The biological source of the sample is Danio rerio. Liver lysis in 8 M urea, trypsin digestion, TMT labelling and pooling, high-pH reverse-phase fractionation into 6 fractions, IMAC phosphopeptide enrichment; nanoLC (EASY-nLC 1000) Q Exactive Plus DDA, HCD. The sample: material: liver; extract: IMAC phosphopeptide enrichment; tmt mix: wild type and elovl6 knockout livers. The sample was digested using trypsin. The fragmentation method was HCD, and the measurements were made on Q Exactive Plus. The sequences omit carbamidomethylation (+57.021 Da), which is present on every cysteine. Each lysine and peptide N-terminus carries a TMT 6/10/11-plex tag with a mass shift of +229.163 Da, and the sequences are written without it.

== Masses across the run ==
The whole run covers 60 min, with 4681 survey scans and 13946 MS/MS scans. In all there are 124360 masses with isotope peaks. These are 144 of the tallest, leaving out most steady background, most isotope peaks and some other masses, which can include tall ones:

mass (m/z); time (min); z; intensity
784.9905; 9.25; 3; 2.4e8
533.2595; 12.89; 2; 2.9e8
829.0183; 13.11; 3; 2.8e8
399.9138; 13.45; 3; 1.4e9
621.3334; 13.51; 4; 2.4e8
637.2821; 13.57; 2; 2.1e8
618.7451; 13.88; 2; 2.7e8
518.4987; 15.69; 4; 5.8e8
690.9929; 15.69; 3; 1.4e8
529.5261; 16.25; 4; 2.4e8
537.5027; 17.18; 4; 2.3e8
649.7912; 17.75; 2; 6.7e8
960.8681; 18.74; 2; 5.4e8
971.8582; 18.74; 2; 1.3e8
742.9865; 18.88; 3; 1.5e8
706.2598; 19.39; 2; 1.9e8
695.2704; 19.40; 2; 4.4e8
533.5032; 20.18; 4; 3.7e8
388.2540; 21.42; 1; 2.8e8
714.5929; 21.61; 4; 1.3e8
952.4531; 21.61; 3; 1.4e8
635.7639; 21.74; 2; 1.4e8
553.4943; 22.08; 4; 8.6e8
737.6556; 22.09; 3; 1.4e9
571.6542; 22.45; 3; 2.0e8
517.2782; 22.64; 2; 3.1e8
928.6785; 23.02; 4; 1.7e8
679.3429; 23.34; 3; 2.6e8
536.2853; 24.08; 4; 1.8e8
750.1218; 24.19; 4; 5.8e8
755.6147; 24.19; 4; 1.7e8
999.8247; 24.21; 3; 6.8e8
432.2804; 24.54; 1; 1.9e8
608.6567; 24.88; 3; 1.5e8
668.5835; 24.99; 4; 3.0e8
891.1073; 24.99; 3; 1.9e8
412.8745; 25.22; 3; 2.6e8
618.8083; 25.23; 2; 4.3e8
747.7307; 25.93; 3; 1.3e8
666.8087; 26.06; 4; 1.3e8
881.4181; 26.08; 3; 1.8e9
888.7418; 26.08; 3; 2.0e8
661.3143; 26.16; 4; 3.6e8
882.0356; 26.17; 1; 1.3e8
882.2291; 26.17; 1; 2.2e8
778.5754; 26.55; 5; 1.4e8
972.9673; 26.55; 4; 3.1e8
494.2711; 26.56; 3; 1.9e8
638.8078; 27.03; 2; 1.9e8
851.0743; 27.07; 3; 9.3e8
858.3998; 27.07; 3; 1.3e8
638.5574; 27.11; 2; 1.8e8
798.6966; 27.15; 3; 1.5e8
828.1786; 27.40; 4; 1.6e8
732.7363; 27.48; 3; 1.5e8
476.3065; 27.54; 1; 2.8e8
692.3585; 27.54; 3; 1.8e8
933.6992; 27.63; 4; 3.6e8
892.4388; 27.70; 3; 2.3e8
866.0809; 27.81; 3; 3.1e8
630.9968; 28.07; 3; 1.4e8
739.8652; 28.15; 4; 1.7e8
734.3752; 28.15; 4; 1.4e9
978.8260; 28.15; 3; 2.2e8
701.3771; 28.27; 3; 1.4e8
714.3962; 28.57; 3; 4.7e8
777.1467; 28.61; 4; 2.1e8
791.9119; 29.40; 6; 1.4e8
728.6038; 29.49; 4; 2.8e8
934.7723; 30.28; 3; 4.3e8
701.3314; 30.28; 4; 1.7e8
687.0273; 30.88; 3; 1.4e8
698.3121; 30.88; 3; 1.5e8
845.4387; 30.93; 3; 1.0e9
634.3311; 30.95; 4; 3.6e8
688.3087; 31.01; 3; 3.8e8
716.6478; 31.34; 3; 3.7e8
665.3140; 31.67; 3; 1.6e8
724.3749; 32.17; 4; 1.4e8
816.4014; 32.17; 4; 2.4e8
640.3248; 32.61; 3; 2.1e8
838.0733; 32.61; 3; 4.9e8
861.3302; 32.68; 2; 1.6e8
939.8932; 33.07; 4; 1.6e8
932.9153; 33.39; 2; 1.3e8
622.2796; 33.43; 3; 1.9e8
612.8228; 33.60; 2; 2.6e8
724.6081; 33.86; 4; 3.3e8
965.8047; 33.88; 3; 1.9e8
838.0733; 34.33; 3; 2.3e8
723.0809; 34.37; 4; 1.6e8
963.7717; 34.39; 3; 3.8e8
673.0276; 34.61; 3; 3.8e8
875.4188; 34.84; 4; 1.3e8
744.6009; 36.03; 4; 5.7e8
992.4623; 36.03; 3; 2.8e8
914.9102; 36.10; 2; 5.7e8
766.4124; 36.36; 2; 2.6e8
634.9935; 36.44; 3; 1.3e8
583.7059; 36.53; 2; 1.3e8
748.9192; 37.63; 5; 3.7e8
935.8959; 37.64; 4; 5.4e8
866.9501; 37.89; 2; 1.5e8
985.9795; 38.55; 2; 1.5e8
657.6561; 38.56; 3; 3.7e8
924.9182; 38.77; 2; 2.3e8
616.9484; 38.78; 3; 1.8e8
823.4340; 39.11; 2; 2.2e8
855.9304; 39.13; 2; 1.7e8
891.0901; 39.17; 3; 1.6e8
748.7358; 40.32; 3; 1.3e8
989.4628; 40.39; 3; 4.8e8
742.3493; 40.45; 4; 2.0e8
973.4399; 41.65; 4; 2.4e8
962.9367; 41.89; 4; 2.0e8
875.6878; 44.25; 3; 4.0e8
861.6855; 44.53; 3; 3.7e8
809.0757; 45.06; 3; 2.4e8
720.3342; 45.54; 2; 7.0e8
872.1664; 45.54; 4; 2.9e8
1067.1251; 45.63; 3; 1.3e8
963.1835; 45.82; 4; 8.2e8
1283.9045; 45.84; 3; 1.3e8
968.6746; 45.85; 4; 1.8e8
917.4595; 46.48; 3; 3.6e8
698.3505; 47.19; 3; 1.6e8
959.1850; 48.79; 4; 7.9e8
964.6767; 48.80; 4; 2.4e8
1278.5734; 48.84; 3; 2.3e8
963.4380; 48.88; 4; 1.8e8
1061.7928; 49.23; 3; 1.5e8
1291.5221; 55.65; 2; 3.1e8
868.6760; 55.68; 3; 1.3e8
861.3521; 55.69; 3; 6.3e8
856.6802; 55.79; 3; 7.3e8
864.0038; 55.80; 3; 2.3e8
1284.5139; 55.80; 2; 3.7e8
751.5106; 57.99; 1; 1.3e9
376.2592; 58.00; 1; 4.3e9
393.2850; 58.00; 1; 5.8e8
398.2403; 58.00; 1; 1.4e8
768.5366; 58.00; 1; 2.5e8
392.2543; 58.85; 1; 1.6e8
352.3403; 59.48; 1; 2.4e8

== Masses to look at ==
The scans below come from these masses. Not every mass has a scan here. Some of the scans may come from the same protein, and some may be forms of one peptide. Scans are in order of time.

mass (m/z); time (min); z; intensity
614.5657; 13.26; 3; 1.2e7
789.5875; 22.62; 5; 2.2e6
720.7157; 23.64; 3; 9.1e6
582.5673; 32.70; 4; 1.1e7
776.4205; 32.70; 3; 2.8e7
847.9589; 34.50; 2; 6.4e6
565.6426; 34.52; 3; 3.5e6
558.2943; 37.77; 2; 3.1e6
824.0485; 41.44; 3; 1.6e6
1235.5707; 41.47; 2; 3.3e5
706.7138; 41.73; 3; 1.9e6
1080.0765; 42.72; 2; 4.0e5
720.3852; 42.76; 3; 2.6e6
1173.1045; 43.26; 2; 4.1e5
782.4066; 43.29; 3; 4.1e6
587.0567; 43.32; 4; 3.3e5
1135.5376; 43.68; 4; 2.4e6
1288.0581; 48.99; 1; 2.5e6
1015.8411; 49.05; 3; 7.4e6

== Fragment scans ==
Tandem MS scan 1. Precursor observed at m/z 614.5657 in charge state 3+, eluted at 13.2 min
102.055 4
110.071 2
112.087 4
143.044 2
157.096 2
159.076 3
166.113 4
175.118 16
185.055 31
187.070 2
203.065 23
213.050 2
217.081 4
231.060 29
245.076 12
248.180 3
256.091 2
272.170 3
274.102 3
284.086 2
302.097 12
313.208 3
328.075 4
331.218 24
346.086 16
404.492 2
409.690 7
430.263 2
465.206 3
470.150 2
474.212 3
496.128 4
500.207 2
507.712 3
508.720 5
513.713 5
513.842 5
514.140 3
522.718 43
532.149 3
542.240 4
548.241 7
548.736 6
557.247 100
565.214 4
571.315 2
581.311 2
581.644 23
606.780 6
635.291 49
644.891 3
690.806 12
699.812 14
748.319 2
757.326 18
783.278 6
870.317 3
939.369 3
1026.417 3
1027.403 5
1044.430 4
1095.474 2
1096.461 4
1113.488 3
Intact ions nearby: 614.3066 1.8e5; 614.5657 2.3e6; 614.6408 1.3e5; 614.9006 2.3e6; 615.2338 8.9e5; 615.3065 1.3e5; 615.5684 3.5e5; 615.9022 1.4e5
Ion assignments: no ion series assigned
Candidate sequences: no reliable match

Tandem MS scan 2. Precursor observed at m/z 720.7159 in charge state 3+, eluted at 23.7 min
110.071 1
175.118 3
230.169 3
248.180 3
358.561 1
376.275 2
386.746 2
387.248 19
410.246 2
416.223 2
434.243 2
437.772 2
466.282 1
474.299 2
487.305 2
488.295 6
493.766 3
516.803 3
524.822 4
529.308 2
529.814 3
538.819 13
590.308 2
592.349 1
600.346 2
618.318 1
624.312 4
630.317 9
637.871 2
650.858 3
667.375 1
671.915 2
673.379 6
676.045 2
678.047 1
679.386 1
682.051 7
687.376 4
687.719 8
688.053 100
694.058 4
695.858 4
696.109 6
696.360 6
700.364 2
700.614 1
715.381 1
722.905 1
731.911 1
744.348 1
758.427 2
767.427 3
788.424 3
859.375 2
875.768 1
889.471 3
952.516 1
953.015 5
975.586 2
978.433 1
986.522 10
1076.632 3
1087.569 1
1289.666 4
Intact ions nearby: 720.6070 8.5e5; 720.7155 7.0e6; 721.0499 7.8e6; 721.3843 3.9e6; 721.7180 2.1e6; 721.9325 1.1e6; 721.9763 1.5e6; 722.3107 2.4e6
Ion assignments:
y1 +R	175.118
b3 2+ +KAD	387.248
b4 2+ +T	437.772
b5 +T	975.586
b5 2+	488.295
b6 +T	1076.632
b6 2+	538.819
b8 2+ +PT	637.871
b10 2+ +TS	731.911
b11 2+ +A	767.427
y4-H3PO4	416.223
y5-H3PO4	529.308
y6-H3PO4	600.346
y7-H3PO4	687.376
y8-H3PO4	788.424
y9-H3PO4	889.471
y10-H3PO4	986.522
y10-H3PO4 2+	493.766
y11-H3PO4	1087.569
y13-H3PO4	1289.666
b6-H2O 2+	529.814
b9-H2O 2+	679.386
b10-H2O 2+	722.905
b11-H2O 2+	758.427
precursor-H3PO4 3+	688.053
intact tag	230.169
Candidate sequences:
* KADTTTPTTSAITAS[Phospho]R - moderate
* KADTTTPTTSAIT[Phospho]ASR - very weak
Positional isomers that this scan does not fully resolve.

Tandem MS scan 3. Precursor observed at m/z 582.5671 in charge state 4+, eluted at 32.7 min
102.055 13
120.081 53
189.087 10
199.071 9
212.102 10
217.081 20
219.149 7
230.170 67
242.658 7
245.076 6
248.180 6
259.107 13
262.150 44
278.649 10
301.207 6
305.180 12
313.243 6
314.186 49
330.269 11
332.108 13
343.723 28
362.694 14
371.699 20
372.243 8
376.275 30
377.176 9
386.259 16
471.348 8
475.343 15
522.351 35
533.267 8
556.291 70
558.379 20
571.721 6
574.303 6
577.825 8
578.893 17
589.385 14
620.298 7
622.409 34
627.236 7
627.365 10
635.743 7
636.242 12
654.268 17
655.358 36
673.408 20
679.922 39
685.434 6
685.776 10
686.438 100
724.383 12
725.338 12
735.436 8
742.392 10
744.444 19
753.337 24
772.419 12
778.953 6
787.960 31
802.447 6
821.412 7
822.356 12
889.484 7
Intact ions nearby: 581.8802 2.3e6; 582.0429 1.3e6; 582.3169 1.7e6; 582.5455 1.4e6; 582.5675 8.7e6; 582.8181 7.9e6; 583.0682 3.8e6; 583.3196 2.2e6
Ion assignments:
y1 +K	376.275
y2 +V	475.343
y3 +N	589.385
y4 +P	686.438
y4 2+	343.723
y5 2+ +K	522.351
y6 2+ +L	578.893
y7 2+ +S	622.409
y8 2+ +D	679.922
y9 2+ +E	744.444
y10 2+ +S	787.960
b1 +A	301.207
b2 +A	372.243
b4 +S[Phospho]D	654.268
b5 +V	753.337
b11 2+	821.412
y9-H2O 2+	735.436
y10-H2O 2+	778.953
b4-H3PO4	556.291
b5-H3PO4	655.358
b6-H3PO4	742.392
b6-H2O	822.356
b11-H3PO4 2+	772.419
a5	725.338
internal-SE-CO	189.087
internal-SE-H2O	199.071
internal-PN	212.102
internal-SE	217.081
internal-ED	245.076
internal-SED	332.108
internal-LK	471.348
internal-SLK	558.379
internal-DSLK	673.408
E immonium	102.055
intact tag	230.170
Candidate sequences:
* AAS[Phospho]DVSEDSLKPNVK - very strong

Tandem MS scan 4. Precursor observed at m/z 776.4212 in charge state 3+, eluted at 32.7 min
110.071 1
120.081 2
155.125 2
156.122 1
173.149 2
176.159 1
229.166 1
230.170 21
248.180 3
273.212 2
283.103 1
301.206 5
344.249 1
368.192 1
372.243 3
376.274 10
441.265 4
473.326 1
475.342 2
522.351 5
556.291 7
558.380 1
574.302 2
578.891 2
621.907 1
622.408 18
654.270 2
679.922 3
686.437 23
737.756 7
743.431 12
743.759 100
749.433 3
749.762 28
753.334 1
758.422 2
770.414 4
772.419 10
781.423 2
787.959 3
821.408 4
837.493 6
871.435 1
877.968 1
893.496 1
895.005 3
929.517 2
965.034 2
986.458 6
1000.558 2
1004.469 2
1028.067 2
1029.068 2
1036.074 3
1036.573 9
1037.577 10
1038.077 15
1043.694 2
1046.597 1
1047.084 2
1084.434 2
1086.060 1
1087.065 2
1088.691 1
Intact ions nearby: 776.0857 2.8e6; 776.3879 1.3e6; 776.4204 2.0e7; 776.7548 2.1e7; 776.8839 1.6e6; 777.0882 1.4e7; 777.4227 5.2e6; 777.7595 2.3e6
The same neutral mass as scan 3, in a different charge state and at about the same time. Recurring here: scan 3's y1, y2, y4, y5 2+, y6 2+, y7 2+, y8 2+ and y10 2+.
Ion assignments:
y1 +K	376.274
y2 +V	475.342
y4 +PN	686.437
y5 +K	1043.694
y5 2+	522.351
y6 2+ +L	578.891
y7 2+ +S	622.408
y8 2+ +D	679.922
y10 2+ +SE	787.959
y11 2+ +V	837.493
y12 2+ +D	895.005
b1 +A	301.206
b2 +A	372.243
b4 +S[Phospho]D	654.270
b5 +V	753.334
b8 +SED	1084.434
b11 2+ +SLK	821.408
y13-H3PO4 2+	929.517
y14-H3PO4 2+	965.034
b3-H3PO4	441.265
b4-H3PO4	556.291
b7-H3PO4	871.435
b8-H3PO4	986.458
b11-H3PO4 2+	772.419
b13-H3PO4 2+	877.968
a1	273.212
a2	344.249
precursor-H3PO4 3+	743.759
precursor-H2O 3+	770.414
internal-SLK	558.380
intact tag	230.170
Candidate sequences:
* AAS[Phospho]DVSEDSLKPNVK - very strong

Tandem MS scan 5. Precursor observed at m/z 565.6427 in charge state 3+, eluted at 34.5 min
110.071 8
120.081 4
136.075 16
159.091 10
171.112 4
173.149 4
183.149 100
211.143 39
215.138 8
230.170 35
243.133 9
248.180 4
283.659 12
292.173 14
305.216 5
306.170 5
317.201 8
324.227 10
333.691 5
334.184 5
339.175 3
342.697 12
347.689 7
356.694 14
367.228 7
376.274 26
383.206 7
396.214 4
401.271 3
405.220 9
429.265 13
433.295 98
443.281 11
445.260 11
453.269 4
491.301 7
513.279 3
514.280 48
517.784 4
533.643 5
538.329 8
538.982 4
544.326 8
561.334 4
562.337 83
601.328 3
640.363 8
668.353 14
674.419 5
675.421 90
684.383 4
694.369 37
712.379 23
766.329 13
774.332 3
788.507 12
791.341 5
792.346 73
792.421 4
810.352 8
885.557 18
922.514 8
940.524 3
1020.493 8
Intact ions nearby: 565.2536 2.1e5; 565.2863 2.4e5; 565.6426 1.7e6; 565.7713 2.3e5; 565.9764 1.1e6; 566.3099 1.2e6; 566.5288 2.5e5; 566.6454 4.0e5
Ion assignments:
y1 +K	376.274
y2 +G	433.295
y3 +E	562.337
y4 +L	675.421
y5 +I	788.507
y6 +P	885.557
y6 2+	443.281
b1 +S	317.201
b2 +Q	445.260
b5 +S[Phospho]PT	810.352
b7 +PI	1020.493
y3-H2O	544.326
b3-H3PO4	514.280
b5-H3PO4	712.379
b5-H2O	792.346
b7-H3PO4	922.514
internal-PI-CO	183.149
internal-PI	211.143
internal-LE-CO	215.138
internal-LE	243.133
internal-PIL	324.227
internal-PILE	453.269
intact tag	230.170
Candidate sequences:
* SQS[Phospho]PTPILEGK - very strong

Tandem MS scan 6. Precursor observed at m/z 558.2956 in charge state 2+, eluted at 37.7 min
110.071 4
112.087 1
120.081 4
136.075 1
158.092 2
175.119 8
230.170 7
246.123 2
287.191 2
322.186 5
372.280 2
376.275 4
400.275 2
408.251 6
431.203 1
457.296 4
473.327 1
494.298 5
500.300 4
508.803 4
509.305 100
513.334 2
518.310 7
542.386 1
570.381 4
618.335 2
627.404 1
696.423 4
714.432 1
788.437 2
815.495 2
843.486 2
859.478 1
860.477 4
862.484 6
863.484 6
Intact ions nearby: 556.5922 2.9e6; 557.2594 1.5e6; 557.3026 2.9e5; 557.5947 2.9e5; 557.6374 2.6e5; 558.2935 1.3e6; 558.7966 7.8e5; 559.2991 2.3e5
Ion assignments:
y1 +R	175.119
y2 +F	322.186
b1 +G	287.191
b2 +I	400.275
b3 +G	457.296
b4 +L	570.381
b5 +G	627.404
y1-NH3	158.092
y6-H3PO4	618.335
b6-H3PO4	696.423
b7-H3PO4	843.486
a2	372.280
a4	542.386
precursor-H3PO4 2+	509.305
R-NH3 immonium	112.087
F immonium	120.081
intact tag	230.170
Candidate sequences:
* GIGLGS[Phospho]FR - strong

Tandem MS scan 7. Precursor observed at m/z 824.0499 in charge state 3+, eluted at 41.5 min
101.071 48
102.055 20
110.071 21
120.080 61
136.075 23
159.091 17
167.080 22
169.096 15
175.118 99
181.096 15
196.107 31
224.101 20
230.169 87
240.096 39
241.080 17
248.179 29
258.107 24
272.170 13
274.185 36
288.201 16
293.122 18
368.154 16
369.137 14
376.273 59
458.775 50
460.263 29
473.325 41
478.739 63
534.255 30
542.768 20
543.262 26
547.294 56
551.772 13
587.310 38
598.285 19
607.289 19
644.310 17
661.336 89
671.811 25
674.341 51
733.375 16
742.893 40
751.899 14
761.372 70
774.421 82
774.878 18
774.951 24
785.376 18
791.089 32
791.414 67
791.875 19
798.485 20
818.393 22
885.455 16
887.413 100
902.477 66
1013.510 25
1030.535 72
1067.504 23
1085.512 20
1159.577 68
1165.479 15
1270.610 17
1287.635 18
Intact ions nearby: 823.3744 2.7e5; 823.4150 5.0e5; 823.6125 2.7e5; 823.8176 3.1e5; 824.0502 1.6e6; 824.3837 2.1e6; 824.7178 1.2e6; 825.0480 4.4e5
Ion assignments:
y1 +R	175.118
y2 +V	274.185
y3 +W	460.263
y4 +S	547.294
y5 +N	661.336
y6 +L	774.421
y7 +Q	902.477
y8 +Q	1030.535
y9 +E	1159.577
y10 +Q	1287.635
b3 +GWN	587.310
b4 +S	674.341
b5 +S	761.372
b6 +G	818.393
y5-NH3	644.310
y7-NH3	885.455
y8-NH3	1013.510
y10-NH3	1270.610
b7-H3PO4	887.413
b9-H3PO4	1085.512
b9-H2O	1165.479
a5	733.375
internal-QE-H2O	240.096
internal-QE	258.107
Q immonium	101.071
E immonium	102.055
W immonium	159.091
intact tag	230.169
Candidate sequences:
* GWNSSGS[Phospho]PTQEQQLNSWVR - very strong

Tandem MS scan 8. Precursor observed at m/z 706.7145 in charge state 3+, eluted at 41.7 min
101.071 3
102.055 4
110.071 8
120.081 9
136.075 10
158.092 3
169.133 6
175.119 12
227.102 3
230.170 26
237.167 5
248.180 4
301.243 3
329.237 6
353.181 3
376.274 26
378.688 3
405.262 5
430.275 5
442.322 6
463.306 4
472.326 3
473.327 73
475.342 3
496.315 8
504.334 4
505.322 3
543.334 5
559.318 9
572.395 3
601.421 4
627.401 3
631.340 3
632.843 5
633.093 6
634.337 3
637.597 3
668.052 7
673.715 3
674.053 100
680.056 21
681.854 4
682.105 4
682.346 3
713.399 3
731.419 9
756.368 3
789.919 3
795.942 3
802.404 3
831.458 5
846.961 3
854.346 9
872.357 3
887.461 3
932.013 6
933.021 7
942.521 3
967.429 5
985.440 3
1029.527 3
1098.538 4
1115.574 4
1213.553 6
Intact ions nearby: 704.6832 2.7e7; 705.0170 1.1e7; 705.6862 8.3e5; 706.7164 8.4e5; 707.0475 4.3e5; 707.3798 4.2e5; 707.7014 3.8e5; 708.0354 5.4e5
Ion assignments:
y1 +R	175.119
y4 +ALA	430.275
y5 +E	559.318
y7 +QD	802.404
y9 +NL	1029.527
b1 +V	329.237
b2 +L	442.322
b5 2+ +PNR	405.262
y1-NH3	158.092
y14-H3PO4 2+	789.919
b7-H3PO4 2+	496.315
b11-H3PO4 2+	731.419
b12-H3PO4 2+	795.942
b13-H3PO4 2+	831.458
a1	301.243
precursor-H3PO4 3+	674.053
Q immonium	101.071
E immonium	102.055
intact tag	230.170
Candidate sequences:
* VLPNRLS[Phospho]NLQDEALAR - very strong

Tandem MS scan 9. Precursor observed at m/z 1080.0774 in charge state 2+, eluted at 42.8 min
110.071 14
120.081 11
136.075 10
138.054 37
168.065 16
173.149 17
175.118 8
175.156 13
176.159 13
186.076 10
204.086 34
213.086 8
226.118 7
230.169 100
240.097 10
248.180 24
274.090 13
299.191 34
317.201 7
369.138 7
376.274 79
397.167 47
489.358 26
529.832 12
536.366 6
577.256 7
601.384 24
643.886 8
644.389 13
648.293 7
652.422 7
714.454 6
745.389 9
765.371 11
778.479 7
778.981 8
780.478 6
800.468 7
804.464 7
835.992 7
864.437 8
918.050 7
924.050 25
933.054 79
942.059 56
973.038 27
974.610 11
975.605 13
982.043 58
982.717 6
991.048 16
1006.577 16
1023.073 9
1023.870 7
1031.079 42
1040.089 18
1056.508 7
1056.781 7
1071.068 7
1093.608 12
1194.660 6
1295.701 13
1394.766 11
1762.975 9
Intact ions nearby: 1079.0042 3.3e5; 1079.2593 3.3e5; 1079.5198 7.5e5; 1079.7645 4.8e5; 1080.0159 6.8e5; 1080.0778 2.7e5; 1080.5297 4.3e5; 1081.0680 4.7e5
Ion assignments:
y1 +K	376.274
y2 +I	489.358
y3 +Y	652.422
y4 +Q	780.478
y6 +PE	1006.577
y7 +S	1093.608
y8 +T	1194.660
y9 +T	1295.701
y10 +V	1394.766
y14	1762.975
b1 +S[Phospho]	397.167
b5	765.371
b6 +V	864.437
b3-H2O	577.256
b4-H2O	648.293
precursor-H3PO4 2+	1031.079
precursor-H2O 2+	1071.068
Y immonium	136.075
intact tag	230.169
Candidate sequences:
* S[Phospho]PTAVVTTSPEQYIK - very strong

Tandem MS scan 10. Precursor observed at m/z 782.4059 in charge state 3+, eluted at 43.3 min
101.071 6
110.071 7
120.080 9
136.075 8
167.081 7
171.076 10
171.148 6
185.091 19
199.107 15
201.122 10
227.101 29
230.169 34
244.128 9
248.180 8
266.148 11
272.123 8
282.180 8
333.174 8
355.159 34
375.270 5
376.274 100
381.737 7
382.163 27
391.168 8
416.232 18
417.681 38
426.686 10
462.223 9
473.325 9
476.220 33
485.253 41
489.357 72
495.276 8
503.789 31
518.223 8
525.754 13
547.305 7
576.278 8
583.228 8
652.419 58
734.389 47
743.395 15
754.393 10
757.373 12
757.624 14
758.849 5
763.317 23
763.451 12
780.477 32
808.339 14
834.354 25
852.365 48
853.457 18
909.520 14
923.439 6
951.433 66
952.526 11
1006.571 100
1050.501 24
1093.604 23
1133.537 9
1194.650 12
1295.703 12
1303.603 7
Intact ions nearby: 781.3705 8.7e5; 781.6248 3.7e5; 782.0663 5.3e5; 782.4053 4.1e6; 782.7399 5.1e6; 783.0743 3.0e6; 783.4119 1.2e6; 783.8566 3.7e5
Relative to scan 9, this peptide measures about 186.06 Da heavier. The peaks in common include scan 9's y1, y2, y3, y4, y6, y7, y8 and y9. Shifted by that mass: scan 9's b1 to 583.228 (b3 here), b5 to 951.433 (b7 here), b6 to 1050.501 (b8 here).
Ion assignments:
y1 +K	376.274
y2 +I	489.357
y3 +Y	652.419
y4 +Q	780.477
y5 +E	909.520
y6 +P	1006.571
y6 2+	503.789
y7 +S	1093.604
y7 2+	547.305
y8 +T	1194.650
y9 +T	1295.703
b2 +AD	416.232
b3 +S[Phospho]	583.228
b6 +PTA	852.365
b7 +V	951.433
b8 +V	1050.501
y4-NH3	763.451
y6-NH3 2+	495.276
b3-H3PO4	485.253
b5-H2O	763.317
b6-H3PO4	754.393
b6-H2O	834.354
b7-H3PO4	853.457
b8-H3PO4	952.526
b9-H2O	1133.537
a7	923.439
internal-SP-H2O	167.081
internal-SP	185.091
internal-PT	199.107
internal-VT	201.122
internal-PE	227.101
internal-PEQ	355.159
internal-PEQY	518.223
Q immonium	101.071
Y immonium	136.075
intact tag	230.169
Candidate sequences:
* ADS[Phospho]PTAVVTTSPEQYIK - very strong

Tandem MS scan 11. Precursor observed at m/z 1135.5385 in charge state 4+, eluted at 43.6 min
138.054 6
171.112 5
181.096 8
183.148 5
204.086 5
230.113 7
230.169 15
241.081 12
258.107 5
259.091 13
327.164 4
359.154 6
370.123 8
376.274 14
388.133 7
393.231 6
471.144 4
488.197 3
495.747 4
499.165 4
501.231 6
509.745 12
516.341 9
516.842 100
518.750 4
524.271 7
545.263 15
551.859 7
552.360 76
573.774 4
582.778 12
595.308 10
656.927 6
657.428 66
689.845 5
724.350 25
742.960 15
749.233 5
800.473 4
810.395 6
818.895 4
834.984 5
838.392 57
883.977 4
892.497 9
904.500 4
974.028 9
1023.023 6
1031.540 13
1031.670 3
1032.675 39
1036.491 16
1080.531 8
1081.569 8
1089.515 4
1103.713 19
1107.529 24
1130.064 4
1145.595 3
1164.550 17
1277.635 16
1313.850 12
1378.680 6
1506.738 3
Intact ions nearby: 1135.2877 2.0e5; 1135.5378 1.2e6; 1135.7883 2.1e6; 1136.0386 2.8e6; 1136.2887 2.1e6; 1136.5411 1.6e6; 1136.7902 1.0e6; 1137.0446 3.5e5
Ion assignments:
y1 +K	376.274
y5	1032.675
y5 2+	516.842
y6 +A	1103.713
y6 2+	552.360
y8 +PI	1313.850
y8 2+	657.428
y10 2+ +GN	742.960
y11 2+ +D	800.473
y12 2+ +S[Phospho]	883.977
y14 2+ +YD	1023.023
y15 2+ +D	1080.531
y16 2+ +V	1130.064
b1 +Y	393.231
b2 +M	524.271
b3 +A	595.308
b4 +E	724.350
b5 +N	838.392
b7 +PT	1036.491
b8 +A	1107.529
b9 +G	1164.550
b10 +L	1277.635
b11 +T	1378.680
b12 +Q	1506.738
y12-H3PO4 2+	834.984
y13-H3PO4 2+	892.497
y14-H3PO4 2+	974.028
y15-H3PO4 2+	1031.540
y17-H3PO4 2+	1145.595
b8-H2O	1089.515
a5	810.395
internal-GL	171.112
internal-TQ	230.113
internal-EE-H2O	241.081
internal-QE	258.107
internal-EE	259.091
internal-PTAG	327.164
internal-TQE	359.154
internal-EEE-H2O	370.123
internal-EEE	388.133
internal-TQEE	488.197
intact tag	230.169
Candidate sequences:
* YMAENPTAGLTQEEEEEEVDYDS[Phospho]DGNPIAPTTKK - very strong

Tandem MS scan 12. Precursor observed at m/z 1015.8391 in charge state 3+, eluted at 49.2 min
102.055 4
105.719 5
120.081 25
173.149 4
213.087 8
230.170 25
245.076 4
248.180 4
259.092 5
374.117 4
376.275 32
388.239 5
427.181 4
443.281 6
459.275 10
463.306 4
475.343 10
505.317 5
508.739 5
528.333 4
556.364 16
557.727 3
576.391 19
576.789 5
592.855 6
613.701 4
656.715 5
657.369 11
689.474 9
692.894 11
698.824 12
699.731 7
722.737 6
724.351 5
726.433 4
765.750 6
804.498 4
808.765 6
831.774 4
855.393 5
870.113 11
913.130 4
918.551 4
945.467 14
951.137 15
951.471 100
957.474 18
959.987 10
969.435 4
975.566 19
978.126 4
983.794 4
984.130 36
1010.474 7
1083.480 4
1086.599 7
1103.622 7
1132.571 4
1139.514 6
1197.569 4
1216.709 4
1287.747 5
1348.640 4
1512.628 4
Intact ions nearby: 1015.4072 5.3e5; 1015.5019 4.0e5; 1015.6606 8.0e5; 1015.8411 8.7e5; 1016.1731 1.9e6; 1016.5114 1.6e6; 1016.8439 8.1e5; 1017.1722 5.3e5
Ion assignments:
y1 +K	376.275
y2 +V	475.343
y3 +T	576.391
y4 +I	689.474
y5 +D	804.498
y6 +N	918.551
y7 +G	975.566
y8 +Q	1103.622
y9 +I	1216.709
y10 +A	1287.747
b2 +NV	443.281
b3 +L	556.364
b7	1010.474
b8 +E	1139.514
b11 +EED	1512.628
y8-NH3	1086.599
b5-H3PO4	726.433
internal-EED	374.117
E immonium	102.055
F immonium	120.081
intact tag	230.170
Candidate sequences:
* NVLTS[Phospho]GEEEEDFVAIQGNDITVK - moderate
* NVLT[Phospho]SGEEEEDFVAIQGNDITVK - very weak
Positional isomers that this scan does not fully resolve.

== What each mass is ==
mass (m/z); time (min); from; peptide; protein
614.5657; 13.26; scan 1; no label; -
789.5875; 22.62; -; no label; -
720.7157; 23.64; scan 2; KADTTTPTTSAITAS[Phospho]R (site uncertain); brd3a
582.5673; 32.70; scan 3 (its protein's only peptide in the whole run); AAS[Phospho]DVSEDSLKPNVK; exosc10 (rests on one peptide)
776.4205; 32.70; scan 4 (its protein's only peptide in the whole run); AAS[Phospho]DVSEDSLKPNVK; exosc10 (rests on one peptide)
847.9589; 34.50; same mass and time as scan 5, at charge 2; SQS[Phospho]PTPILEGK; brd3a
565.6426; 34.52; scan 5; SQS[Phospho]PTPILEGK; brd3a
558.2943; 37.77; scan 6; GIGLGS[Phospho]FR; eif4e1c
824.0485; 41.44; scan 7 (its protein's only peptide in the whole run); GWNSSGS[Phospho]PTQEQQLNSWVR; tnrc6c1 (rests on one peptide)
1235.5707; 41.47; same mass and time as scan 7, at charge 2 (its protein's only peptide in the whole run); GWNSSGS[Phospho]PTQEQQLNSWVR; tnrc6c1 (rests on one peptide)
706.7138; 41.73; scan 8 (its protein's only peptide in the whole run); VLPNRLS[Phospho]NLQDEALAR; kidins220a (rests on one peptide)
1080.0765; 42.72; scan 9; S[Phospho]PTAVVTTSPEQYIK; eif4e1c
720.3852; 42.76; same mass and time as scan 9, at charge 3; S[Phospho]PTAVVTTSPEQYIK; eif4e1c
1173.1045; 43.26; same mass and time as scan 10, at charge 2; ADS[Phospho]PTAVVTTSPEQYIK; eif4e1c
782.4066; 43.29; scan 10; ADS[Phospho]PTAVVTTSPEQYIK; eif4e1c
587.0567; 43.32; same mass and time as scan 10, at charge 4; ADS[Phospho]PTAVVTTSPEQYIK; eif4e1c
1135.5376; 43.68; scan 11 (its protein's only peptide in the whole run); YMAENPTAGLTQEEEEEEVDYDS[Phospho]DGNPIAPTTKK; ddx42 (rests on one peptide)
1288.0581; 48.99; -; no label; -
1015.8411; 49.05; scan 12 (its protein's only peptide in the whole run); NVLTS[Phospho]GEEEEDFVAIQGNDITVK (site uncertain); itih2 (rests on one peptide)

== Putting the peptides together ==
- Scans 2 and 5: 2 peptides of Bromodomain-containing protein 3a isoform X1 (brd3a, A0AC58I827). These scans cover residues 229-255 of its 683 residues.
- Scans 6, 9 and 10: 3 peptides of Eukaryotic translation initiation factor 4E family member 1c isoform X1 (eif4e1c, A0AC58H109). These scans cover residues 9-16 and 33-49 of its 264 residues.